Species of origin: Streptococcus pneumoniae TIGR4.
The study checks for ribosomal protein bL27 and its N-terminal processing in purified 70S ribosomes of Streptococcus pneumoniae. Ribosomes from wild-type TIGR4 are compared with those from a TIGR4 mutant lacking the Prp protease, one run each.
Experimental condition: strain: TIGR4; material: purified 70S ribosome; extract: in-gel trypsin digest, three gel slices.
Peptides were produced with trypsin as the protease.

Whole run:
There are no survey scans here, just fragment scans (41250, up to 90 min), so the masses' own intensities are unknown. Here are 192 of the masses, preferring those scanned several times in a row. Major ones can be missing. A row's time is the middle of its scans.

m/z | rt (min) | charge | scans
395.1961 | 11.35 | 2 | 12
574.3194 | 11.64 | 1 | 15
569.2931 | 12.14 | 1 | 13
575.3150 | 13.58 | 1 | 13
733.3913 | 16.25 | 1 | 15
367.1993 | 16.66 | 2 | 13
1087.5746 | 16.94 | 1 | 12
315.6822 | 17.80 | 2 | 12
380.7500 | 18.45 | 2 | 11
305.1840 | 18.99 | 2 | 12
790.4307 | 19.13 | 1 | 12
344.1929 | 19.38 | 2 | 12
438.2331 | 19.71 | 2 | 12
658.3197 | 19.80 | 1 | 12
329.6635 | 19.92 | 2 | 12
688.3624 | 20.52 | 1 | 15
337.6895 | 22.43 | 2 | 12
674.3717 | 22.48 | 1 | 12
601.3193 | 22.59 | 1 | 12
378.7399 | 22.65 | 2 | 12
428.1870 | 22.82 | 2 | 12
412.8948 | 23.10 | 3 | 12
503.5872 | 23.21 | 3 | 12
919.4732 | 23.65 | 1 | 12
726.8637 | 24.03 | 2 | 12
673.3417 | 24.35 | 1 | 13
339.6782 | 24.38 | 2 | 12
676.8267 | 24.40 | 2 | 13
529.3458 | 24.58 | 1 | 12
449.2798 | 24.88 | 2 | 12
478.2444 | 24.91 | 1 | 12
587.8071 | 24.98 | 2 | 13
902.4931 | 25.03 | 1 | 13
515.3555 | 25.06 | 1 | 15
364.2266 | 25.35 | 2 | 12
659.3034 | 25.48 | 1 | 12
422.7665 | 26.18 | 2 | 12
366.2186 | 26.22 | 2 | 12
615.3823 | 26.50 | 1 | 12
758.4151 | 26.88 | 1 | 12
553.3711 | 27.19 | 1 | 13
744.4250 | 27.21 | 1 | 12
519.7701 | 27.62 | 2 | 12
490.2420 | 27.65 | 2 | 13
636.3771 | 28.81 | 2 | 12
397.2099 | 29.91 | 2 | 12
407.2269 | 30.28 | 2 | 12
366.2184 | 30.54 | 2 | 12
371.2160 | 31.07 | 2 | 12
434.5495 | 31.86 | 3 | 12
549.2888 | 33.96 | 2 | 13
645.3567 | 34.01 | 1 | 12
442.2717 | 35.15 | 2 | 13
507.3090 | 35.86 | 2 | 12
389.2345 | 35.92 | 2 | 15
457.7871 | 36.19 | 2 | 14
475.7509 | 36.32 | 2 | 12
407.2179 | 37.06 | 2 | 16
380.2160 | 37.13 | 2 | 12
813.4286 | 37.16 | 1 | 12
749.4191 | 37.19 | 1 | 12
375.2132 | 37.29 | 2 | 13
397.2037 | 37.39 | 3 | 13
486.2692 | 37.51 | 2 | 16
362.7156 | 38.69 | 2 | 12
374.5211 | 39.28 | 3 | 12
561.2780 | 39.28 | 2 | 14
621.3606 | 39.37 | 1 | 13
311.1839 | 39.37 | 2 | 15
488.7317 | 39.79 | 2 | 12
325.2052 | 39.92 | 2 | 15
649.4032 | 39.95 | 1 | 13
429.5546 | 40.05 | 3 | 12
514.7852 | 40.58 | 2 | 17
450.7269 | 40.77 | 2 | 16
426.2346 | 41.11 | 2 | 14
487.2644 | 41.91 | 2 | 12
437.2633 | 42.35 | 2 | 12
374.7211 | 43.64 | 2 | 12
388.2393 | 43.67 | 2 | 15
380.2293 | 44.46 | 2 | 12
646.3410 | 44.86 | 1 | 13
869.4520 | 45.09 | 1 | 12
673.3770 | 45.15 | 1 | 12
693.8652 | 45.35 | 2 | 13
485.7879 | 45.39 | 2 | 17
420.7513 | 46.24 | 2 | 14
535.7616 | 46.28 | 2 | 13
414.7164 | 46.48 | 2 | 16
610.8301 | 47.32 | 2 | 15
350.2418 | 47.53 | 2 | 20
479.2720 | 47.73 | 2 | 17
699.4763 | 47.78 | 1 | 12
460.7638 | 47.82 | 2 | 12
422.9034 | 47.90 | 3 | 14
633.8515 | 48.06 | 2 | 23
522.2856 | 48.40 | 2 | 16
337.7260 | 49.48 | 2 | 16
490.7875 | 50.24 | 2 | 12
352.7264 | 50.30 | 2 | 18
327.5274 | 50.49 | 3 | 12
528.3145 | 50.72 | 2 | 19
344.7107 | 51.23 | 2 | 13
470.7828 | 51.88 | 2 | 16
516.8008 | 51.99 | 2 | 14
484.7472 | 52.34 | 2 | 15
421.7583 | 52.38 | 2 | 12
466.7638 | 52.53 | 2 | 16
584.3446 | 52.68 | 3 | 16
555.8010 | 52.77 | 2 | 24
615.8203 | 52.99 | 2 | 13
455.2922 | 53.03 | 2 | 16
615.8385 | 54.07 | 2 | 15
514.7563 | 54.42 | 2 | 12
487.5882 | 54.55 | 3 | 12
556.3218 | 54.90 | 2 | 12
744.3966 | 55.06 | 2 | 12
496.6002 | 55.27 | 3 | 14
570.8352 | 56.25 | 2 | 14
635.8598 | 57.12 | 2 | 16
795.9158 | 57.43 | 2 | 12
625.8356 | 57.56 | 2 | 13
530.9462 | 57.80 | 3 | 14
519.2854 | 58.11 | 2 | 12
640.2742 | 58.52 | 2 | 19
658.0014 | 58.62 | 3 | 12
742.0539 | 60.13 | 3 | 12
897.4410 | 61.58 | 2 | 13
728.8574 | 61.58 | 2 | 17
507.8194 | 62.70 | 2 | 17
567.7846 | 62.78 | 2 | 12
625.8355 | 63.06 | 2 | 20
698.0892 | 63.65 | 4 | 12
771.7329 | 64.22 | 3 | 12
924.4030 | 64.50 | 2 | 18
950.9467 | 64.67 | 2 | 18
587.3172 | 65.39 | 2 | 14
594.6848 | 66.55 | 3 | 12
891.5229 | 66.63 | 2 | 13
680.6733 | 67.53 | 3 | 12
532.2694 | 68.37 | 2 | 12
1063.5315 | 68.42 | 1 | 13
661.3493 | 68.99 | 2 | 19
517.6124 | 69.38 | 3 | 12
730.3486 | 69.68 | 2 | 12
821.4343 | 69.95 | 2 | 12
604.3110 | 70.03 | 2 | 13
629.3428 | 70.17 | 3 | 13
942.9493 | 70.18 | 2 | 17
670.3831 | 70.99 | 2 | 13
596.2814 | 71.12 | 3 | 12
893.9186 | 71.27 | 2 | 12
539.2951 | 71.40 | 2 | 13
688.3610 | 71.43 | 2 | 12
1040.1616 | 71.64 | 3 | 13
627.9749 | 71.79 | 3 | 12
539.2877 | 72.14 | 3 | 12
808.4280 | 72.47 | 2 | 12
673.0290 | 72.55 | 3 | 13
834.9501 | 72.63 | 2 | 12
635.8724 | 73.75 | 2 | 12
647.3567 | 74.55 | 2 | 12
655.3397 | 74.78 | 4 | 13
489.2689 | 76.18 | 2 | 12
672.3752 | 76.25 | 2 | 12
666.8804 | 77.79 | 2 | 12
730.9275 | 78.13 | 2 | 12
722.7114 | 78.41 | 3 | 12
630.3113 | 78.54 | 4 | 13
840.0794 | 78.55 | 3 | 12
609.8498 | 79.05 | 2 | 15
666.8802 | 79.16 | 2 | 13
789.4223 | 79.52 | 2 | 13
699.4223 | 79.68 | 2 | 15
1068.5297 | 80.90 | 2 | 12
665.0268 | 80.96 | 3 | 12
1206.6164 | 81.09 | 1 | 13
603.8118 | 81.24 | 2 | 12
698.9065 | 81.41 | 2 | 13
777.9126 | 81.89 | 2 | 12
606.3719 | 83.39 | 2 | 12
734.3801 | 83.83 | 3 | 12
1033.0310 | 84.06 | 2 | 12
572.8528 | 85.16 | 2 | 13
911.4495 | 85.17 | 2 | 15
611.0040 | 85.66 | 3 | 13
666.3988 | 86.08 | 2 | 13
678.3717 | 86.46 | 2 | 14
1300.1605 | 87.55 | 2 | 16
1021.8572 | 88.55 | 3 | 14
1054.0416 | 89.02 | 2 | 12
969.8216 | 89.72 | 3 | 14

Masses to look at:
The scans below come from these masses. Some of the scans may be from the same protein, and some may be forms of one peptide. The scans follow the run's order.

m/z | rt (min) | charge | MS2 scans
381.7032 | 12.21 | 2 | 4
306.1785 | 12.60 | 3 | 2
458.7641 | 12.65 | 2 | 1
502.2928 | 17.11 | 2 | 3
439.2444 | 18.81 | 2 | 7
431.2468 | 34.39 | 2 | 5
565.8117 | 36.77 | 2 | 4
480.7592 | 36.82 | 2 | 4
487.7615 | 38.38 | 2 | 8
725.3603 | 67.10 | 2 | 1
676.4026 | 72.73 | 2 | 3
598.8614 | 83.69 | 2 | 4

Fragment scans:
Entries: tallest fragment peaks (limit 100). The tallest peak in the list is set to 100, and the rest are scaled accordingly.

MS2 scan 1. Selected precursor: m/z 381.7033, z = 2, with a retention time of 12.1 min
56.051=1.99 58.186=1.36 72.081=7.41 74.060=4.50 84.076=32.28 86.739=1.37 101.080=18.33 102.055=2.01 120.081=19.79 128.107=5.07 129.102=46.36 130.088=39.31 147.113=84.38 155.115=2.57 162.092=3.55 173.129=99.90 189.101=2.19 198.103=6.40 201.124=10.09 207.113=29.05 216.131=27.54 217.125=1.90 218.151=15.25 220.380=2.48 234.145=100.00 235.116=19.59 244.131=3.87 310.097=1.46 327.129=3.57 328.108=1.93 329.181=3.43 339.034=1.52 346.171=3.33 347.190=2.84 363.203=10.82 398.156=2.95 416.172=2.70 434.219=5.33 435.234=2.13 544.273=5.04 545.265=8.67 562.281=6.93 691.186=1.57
Labelled peaks: y1 +K at 147.113 | y2 +A at 218.151 | y3 +E at 347.190 | y4 +S at 434.219 | y5 +Q at 562.281 | b2 +TV at 201.124 | b3 +Q at 329.181 | b5 +SE at 545.265 | y1-18 at 129.102 | y1-17 at 130.088 | y5-18 at 544.273 | a1 at 74.060 | a2 at 173.129 | immonium V at 72.081 | immonium E at 102.055
Call: TVQSEAK (confidence 0.98)

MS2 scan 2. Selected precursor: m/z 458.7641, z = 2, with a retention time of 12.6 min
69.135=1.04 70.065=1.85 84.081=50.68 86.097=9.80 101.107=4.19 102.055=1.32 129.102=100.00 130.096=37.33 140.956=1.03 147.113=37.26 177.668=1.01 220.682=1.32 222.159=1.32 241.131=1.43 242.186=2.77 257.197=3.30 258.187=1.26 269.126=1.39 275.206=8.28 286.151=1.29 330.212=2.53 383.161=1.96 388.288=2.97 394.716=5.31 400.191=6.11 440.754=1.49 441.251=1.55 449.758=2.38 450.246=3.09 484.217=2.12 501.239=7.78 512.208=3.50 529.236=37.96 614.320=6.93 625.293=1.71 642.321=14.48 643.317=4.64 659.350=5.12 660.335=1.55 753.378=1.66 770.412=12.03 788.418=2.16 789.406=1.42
Labelled peaks: y1 +K at 147.113 | y2 +K at 275.206 | y3 +L at 388.288 | b2 +RE at 286.151 | b3 +N at 400.191 | b4 +E at 529.236 | b5 +L at 642.321 | b6 +K at 770.412 | y1-18 at 129.102 | y2-18 at 257.197 | b2-17 at 269.126 | b3-17 at 383.161 | b4-17 at 512.208 | b5-17 at 625.293 | b6-17 at 753.378 | a4 at 501.239 | a5 at 614.320 | precursor-18^2 at 449.758 | precursor-17^2 at 450.246 | immonium K-17 at 84.081 | immonium L/I at 86.097 | immonium K at 101.107 | immonium E at 102.055
Call: RENELKK (confidence 0.98)

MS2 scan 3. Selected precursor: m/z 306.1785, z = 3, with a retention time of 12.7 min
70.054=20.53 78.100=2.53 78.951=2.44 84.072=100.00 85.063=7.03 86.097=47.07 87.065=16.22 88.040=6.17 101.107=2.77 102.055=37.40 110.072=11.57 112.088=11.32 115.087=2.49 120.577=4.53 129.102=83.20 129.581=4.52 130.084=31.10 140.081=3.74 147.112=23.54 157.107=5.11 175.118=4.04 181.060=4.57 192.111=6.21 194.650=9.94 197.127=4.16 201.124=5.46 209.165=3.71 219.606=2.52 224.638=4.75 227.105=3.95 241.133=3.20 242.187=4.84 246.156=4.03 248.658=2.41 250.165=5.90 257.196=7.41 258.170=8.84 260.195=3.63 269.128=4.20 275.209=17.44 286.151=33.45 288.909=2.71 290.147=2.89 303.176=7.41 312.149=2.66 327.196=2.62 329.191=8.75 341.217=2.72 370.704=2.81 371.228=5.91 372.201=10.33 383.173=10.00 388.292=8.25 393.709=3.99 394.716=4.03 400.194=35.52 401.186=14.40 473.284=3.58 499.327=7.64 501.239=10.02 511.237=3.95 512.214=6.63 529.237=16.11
The same neutral mass as scan 2, in a different charge state and at about the same time. Shared peaks include that scan's b2, b3, b4, y1, y2 and y3.
Labelled peaks: y1 +K at 147.112 | y2 +K at 275.209 | y3 +L at 388.292 | y3^2 at 194.650 | b2 +RE at 286.151 | b3 +N at 400.194 | b4 +E at 529.237 | y1-18 at 129.102 | y1-17 at 130.084 | y2-18 at 257.196 | y4-18 at 499.327 | y4-18^2 at 250.165 | b2-17 at 269.128 | b4-17 at 512.214 | a3 at 372.201 | a4 at 501.239 | internal-ELK at 371.228 | immonium L/I at 86.097 | immonium K at 101.107 | immonium E at 102.055 | immonium R-17 at 112.088
Call: RENELKK (confidence 0.98)

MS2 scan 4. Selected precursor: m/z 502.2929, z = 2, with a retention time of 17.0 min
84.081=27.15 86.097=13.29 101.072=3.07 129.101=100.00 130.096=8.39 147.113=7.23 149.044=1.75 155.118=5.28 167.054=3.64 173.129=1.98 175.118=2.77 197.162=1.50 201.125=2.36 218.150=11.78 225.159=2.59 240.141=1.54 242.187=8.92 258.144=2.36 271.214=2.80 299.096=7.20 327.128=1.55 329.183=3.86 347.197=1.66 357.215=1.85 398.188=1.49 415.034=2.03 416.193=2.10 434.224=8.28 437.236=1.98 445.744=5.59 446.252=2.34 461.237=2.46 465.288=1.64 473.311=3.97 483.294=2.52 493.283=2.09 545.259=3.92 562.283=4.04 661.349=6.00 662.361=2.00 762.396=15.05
Against scan 1, this peptide measures about 241.18 Da heavier. The peaks in common include that scan's y1, y2, y3, y4 and y5.
Labelled peaks: y1 +K at 147.113 | y2 +A at 218.150 | y3 +E at 347.197 | y4 +S at 434.224 | y5 +Q at 562.283 | y6 +V at 661.349 | y7 +T at 762.396 | y8^2 +K at 445.744 | b2 +IK at 242.187 | y1-18 at 129.101 | y2-17 at 201.125 | y3-18 at 329.183 | y5-17 at 545.259 | y8-17^2 at 437.236 | b2-17 at 225.159 | precursor-18^2 at 493.283 | immonium K-17 at 84.081 | immonium L/I at 86.097 | immonium Q at 101.072
Call: IKTVQSEAK (confidence 0.99)

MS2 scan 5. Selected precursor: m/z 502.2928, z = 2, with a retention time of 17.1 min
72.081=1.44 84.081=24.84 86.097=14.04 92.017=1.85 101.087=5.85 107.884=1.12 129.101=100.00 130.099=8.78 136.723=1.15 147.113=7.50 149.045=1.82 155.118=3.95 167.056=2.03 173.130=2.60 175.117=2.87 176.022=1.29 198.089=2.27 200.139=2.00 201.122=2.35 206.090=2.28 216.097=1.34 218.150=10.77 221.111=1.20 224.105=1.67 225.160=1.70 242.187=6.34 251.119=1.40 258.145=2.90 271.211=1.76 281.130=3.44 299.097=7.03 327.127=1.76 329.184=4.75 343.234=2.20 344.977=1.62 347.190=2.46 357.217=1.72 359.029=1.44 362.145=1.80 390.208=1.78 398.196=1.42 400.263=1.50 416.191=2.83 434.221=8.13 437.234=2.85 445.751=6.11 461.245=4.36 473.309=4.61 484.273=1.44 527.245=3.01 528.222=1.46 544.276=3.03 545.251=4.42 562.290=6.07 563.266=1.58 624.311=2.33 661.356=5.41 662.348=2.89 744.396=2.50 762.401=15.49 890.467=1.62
Same precursor as scan 4 and at about the same time. Recurring here: that scan's y1, y2, y3, y4, y5, y6, y7 and y8^2.
Labelled peaks: y1 +K at 147.113 | y2 +A at 218.150 | y3 +E at 347.190 | y4 +S at 434.221 | y5 +Q at 562.290 | y6 +V at 661.356 | y7 +T at 762.401 | y8^2 +K at 445.751 | b2 +IK at 242.187 | b3 +T at 343.234 | y1-18 at 129.101 | y2-18 at 200.139 | y2-17 at 201.122 | y3-18 at 329.184 | y5-18 at 544.276 | y5-17 at 545.251 | y7-18 at 744.396 | y8-17^2 at 437.234 | b2-17 at 225.160 | immonium V at 72.081 | immonium K-17 at 84.081 | immonium L/I at 86.097
Call: IKTVQSEAK (confidence 0.99)

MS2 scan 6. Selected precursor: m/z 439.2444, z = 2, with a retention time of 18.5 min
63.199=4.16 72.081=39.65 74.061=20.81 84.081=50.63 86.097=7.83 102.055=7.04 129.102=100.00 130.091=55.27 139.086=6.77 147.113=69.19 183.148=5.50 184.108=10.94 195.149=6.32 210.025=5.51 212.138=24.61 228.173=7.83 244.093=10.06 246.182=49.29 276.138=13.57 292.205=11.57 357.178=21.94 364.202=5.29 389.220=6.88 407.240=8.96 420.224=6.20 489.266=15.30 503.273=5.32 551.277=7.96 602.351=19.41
Labelled peaks: y1 +K at 147.113 | y2 +V at 246.182 | y4 +NE at 489.266 | y5 +L at 602.351 | b2 +M[Oxidation]K at 276.138 | b3 +L at 389.220 | y1-18 at 129.102 | b2-64 at 212.138 | internal-LNE at 357.178 | immonium V at 72.081 | immonium K-17 at 84.081 | immonium L/I at 86.097 | immonium E at 102.055
Call: M[Oxidation]KLNEVK (confidence 0.99)

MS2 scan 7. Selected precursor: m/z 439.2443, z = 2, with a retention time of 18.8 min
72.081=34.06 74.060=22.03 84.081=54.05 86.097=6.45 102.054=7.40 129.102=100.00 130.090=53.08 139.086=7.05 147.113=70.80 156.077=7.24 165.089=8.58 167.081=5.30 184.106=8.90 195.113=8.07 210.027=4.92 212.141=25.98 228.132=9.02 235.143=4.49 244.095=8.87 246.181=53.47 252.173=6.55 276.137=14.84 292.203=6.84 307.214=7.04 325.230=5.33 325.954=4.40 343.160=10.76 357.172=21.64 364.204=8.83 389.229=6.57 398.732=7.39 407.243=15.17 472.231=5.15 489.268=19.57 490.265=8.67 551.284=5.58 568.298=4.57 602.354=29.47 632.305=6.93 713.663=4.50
The same precursor as scan 6 and at about the same time. Shared peaks include that scan's b2, b3, y1, y2, y4 and y5.
Labelled peaks: y1 +K at 147.113 | y2 +V at 246.181 | y4 +NE at 489.268 | y5 +L at 602.354 | b2 +M[Oxidation]K at 276.137 | b3 +L at 389.229 | b5 +NE at 632.305 | y1-18 at 129.102 | y4-17 at 472.231 | b2-64 at 212.141 | precursor-64^2 at 407.243 | internal-NEV at 343.160 | immonium V at 72.081 | immonium K-17 at 84.081 | immonium L/I at 86.097 | immonium E at 102.054
Call: M[Oxidation]KLNEVK (confidence 0.98)

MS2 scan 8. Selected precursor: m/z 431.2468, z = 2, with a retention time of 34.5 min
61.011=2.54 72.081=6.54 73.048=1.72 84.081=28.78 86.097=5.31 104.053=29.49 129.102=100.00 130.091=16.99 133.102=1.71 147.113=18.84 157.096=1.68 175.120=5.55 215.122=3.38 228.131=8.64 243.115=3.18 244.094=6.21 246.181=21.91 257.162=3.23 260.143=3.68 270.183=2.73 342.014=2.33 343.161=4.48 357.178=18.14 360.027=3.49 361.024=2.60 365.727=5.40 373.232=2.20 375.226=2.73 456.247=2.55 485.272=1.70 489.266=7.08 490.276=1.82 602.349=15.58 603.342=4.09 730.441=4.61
Relative to scan 7, this peptide measures about 16.00 Da lighter. Shared peaks include that scan's y1, y2, y4 and y5. Moved by the same mass: scan 7's b2 to 260.143, b3 to 373.232.
Labelled peaks: y1 +K at 147.113 | y2 +V at 246.181 | y3 +E at 375.226 | y4 +N at 489.266 | y5 +L at 602.349 | y6 +K at 730.441 | y6^2 at 365.727 | b2 +MK at 260.143 | b3 +L at 373.232 | y1-18 at 129.102 | b2-17 at 243.115 | internal-NEV at 343.161 | internal-LNE at 357.178 | internal-LNEV at 456.247 | internal-KLNE at 485.272 | immonium V at 72.081 | immonium K-17 at 84.081 | immonium L/I at 86.097 | immonium M at 104.053
Call: MKLNEVK (confidence 0.99)

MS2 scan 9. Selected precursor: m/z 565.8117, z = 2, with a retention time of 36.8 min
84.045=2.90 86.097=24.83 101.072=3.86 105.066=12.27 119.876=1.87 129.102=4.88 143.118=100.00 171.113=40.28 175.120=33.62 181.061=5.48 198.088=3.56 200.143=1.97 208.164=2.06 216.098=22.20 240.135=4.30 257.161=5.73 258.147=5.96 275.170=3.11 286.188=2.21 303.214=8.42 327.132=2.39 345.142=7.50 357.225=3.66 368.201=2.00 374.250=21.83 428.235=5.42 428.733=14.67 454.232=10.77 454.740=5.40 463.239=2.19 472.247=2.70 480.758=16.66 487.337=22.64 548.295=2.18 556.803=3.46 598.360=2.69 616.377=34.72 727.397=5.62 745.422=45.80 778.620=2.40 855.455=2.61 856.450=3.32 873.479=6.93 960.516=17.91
Labelled peaks: y1 +R at 175.120 | y2 +K at 303.214 | y3 +A at 374.250 | y4 +L at 487.337 | y5 +E at 616.377 | y6 +E at 745.422 | y7 +Q at 873.479 | y8 +S at 960.516 | y8^2 at 480.758 | b2 +GL at 171.113 | b3 +S at 258.147 | y2-17 at 286.188 | y3-17 at 357.225 | y7-17 at 856.450 | y7-18^2 at 428.235 | y7-17^2 at 428.733 | y8-17^2 at 472.247 | b3-18 at 240.135 | a2 at 143.118 | precursor-18^2 at 556.803 | internal-SQ-18 at 198.088 | internal-SQ at 216.098 | internal-SQE-18 at 327.132 | internal-SQE at 345.142 | immonium E-18 at 84.045 | immonium L/I at 86.097 | immonium Q at 101.072
Call: GLSQEELAKR (confidence 0.99)

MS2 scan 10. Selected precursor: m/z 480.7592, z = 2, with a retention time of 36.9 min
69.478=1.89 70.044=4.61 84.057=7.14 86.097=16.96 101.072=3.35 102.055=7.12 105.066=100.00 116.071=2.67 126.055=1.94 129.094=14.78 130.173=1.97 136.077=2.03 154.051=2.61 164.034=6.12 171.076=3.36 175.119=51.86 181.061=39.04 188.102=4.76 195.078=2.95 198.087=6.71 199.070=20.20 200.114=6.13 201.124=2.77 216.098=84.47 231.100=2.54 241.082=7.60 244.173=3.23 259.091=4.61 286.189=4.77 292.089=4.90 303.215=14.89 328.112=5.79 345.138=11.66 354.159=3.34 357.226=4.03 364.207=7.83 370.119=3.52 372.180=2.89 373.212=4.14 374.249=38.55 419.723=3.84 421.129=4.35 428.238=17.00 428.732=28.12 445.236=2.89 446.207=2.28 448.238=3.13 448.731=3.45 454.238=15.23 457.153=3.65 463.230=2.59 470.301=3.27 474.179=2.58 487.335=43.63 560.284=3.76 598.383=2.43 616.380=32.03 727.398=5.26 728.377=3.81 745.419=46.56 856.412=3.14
Relative to scan 9, this peptide measures about 170.10 Da lighter. Shared peaks include that scan's y1, y2, y3, y4, y5 and y6.
Labelled peaks: y1 +R at 175.119 | y2 +K at 303.215 | y3 +A at 374.249 | y4 +L at 487.335 | y4^2 at 244.173 | y5 +E at 616.380 | y6 +E at 745.419 | y6^2 at 373.212 | b2 +SQ at 216.098 | b3 +E at 345.138 | b4 +E at 474.179 | y2-17 at 286.189 | y3-17 at 357.226 | y4-17 at 470.301 | y6-18 at 727.398 | y6-18^2 at 364.207 | y7-18^2 at 428.238 | y7-17^2 at 428.732 | b2-18 at 198.087 | b2-17 at 199.070 | b3-17 at 328.112 | b4-17 at 457.153 | a2 at 188.102 | internal-EE-18 at 241.082 | internal-EE at 259.091 | immonium L/I at 86.097 | immonium Q at 101.072 | immonium E at 102.055
Call: SQEELAKR (confidence 0.99)

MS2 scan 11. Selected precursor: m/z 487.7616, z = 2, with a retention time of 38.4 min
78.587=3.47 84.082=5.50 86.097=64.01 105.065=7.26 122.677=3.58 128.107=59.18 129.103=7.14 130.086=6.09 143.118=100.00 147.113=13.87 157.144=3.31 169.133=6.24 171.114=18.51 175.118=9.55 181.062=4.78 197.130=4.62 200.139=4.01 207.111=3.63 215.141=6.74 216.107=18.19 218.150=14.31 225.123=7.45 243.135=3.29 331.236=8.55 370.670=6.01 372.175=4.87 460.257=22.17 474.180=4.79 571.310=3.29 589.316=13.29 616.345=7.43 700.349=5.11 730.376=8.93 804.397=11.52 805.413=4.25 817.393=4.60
Relative to scan 9, this peptide measures about 156.10 Da lighter. Shared peaks include scan 9's b2. Moved by the same mass: that scan's y2 to 147.113 (y1 here), y3 to 218.150 (y2 here), y4 to 331.236 (y3 here), y6 to 589.316 (y5 here), y8 to 804.397 (y7 here).
Labelled peaks: y1 +K at 147.113 | y2 +A at 218.150 | y3 +L at 331.236 | y5 +EE at 589.316 | y7 +SQ at 804.397 | b2 +GL at 171.114 | y1-18 at 129.103 | y1-17 at 130.086 | y2-18 at 200.139 | y5-18 at 571.310 | y6-17 at 700.349 | a2 at 143.118 | internal-EL-28 at 215.141 | internal-EL-18 at 225.123 | internal-EL at 243.135 | internal-EEL at 372.175 | internal-SQEE at 474.180 | immonium K-17 at 84.082 | immonium L/I at 86.097
Call: GLSQEELAK (confidence 0.99)

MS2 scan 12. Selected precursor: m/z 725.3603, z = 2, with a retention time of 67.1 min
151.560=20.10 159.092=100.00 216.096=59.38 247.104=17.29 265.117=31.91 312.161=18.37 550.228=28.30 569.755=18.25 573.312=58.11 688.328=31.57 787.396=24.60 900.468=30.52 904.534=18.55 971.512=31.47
Labelled peaks: y5 at 573.312 | y6 +D at 688.328 | y7 +V at 787.396 | y8 +L at 900.468 | y9 +A at 971.512 | b4 at 550.228 | a2 at 265.117 | immonium W at 159.092
Call: EYWALVDGNINR (confidence 0.90)

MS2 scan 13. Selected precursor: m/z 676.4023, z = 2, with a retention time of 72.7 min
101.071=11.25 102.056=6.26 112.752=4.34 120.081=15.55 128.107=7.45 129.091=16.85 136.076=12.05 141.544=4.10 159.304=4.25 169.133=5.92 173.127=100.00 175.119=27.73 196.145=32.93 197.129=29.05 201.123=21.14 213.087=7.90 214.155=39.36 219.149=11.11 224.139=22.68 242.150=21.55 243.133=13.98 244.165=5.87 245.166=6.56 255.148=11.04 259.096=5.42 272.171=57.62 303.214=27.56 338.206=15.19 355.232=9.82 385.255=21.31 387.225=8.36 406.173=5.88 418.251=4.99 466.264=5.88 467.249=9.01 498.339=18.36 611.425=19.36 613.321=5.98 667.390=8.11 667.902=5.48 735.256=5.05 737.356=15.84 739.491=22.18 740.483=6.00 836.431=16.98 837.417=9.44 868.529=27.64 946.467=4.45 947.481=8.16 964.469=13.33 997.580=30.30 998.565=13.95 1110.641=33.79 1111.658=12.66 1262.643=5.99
Labelled peaks: y1 +R at 175.119 | y2 +P at 272.171 | y3 +I at 385.255 | y4 +L at 498.339 | y5 +L at 611.425 | y6 +Q at 739.491 | y7 +E at 868.529 | y8 +E at 997.580 | y9 +L at 1110.641 | b2 +QL at 242.150 | b3 +L at 355.232 | b5 +EE at 613.321 | y2-17 at 255.148 | b2-18 at 224.139 | b3-17 at 338.206 | b4-18 at 466.264 | b4-17 at 467.249 | a1 at 101.071 | a2 at 214.155 | precursor-18^2 at 667.390 | internal-LE at 243.133 | immonium E at 102.056
Call: QLLEEQLLIPR (confidence 0.99)

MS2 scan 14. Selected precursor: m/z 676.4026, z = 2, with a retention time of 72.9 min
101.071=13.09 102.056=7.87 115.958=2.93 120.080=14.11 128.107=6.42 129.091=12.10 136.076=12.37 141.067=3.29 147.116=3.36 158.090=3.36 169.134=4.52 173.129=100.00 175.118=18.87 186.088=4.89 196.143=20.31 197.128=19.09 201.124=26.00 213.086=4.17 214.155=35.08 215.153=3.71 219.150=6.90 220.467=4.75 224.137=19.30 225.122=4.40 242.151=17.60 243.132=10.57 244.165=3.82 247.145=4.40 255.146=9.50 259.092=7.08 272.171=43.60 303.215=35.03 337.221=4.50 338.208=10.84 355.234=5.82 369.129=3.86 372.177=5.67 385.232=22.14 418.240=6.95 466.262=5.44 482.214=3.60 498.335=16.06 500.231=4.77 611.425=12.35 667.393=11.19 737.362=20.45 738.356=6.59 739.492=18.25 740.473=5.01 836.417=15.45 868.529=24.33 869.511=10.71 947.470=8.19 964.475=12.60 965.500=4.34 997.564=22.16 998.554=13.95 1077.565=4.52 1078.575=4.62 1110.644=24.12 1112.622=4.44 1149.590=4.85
Same precursor as scan 13 and at about the same time. The peaks in common include that scan's y1, y2, y4, y5, y6, y7, y8 and y9.
Labelled peaks: y1 +R at 175.118 | y2 +P at 272.171 | y4 +LI at 498.335 | y5 +L at 611.425 | y6 +Q at 739.492 | y7 +E at 868.529 | y8 +E at 997.564 | y9 +L at 1110.644 | b2 +QL at 242.151 | b3 +L at 355.234 | y1-17 at 158.090 | y2-17 at 255.146 | b2-18 at 224.137 | b2-17 at 225.122 | b3-18 at 337.221 | b3-17 at 338.208 | b4-18 at 466.262 | a1 at 101.071 | a2 at 214.155 | precursor-18^2 at 667.393 | internal-LEE at 372.177 | internal-LEEQ at 500.231 | immonium E at 102.056
Call: QLLEEQLLIPR (confidence 0.99)

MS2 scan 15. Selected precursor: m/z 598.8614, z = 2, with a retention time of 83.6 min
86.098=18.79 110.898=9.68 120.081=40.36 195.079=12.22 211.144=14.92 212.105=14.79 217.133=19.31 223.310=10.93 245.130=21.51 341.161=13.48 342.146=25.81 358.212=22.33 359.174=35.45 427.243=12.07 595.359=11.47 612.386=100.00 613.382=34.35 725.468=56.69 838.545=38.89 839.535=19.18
Labelled peaks: y5 at 612.386 | y6 +L at 725.468 | b2 +NP at 212.105 | b3 +F at 359.174 | y5-17 at 595.359 | b2-17 at 195.079 | b3-18 at 341.161 | b3-17 at 342.146 | internal-LP at 211.144 | internal-PF-28 at 217.133 | internal-PF at 245.130 | internal-PFI at 358.212 | immonium L/I at 86.098 | immonium F at 120.081
Call: NPFILPILNR (confidence 0.90)

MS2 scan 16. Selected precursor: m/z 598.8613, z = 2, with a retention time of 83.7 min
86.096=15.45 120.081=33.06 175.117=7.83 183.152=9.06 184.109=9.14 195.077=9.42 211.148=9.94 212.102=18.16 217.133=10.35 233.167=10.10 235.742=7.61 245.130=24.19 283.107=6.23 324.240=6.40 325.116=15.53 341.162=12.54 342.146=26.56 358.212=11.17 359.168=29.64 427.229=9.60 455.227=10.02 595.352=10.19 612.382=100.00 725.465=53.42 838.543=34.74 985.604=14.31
Same precursor as scan 15 and at about the same time. Shared peaks include that scan's b2, b3, y5 and y6.
Labelled peaks: y1 +R at 175.117 | y5 at 612.382 | y6 +L at 725.465 | y7 +I at 838.543 | y8 +F at 985.604 | b2 +NP at 212.102 | b3 +F at 359.168 | y5-17 at 595.352 | b2-17 at 195.077 | b3-18 at 341.162 | b3-17 at 342.146 | b4-17 at 455.227 | a2 at 184.109 | internal-PFI at 358.212 | immonium L/I at 86.096 | immonium F at 120.081
Call: NPFILPILNR (confidence 0.99)

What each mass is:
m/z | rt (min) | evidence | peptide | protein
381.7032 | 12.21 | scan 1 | TVQSEAK | rpmC
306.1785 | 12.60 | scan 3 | RENELKK | rpmC
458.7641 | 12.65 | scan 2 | RENELKK | rpmC
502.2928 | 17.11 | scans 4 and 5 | IKTVQSEAK | rpmC
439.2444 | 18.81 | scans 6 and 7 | M[Oxidation]KLNEVK | rpmC
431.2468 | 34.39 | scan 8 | MKLNEVK | rpmC
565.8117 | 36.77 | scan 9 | GLSQEELAKR | rpmC
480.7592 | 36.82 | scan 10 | SQEELAKR | rpmC
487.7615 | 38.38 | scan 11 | GLSQEELAK | rpmC
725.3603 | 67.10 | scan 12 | EYWALVDGNINR | RNA pseudouridylate synthase (A0A0H2URZ7)
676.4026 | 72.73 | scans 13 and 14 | QLLEEQLLIPR | RNA pseudouridylate synthase (A0A0H2URZ7)
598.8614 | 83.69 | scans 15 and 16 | NPFILPILNR | RNA pseudouridylate synthase (A0A0H2URZ7)

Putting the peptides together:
- Scans 1, 2, 3, 4, 5, 6, 7, 8, 9, 10 and 11: 7 peptides of Large ribosomal subunit protein uL29 (rpmC, P0A483). These scans cover residues 1-7, 15-30 and 60-68 of its 68 residues.
- Scans 12, 13, 14, 15 and 16: 3 peptides of RNA pseudouridylate synthase (SP_2011, A0A0H2URZ7). These scans cover residues 18-28, 142-151 and 161-172 of its 291 residues.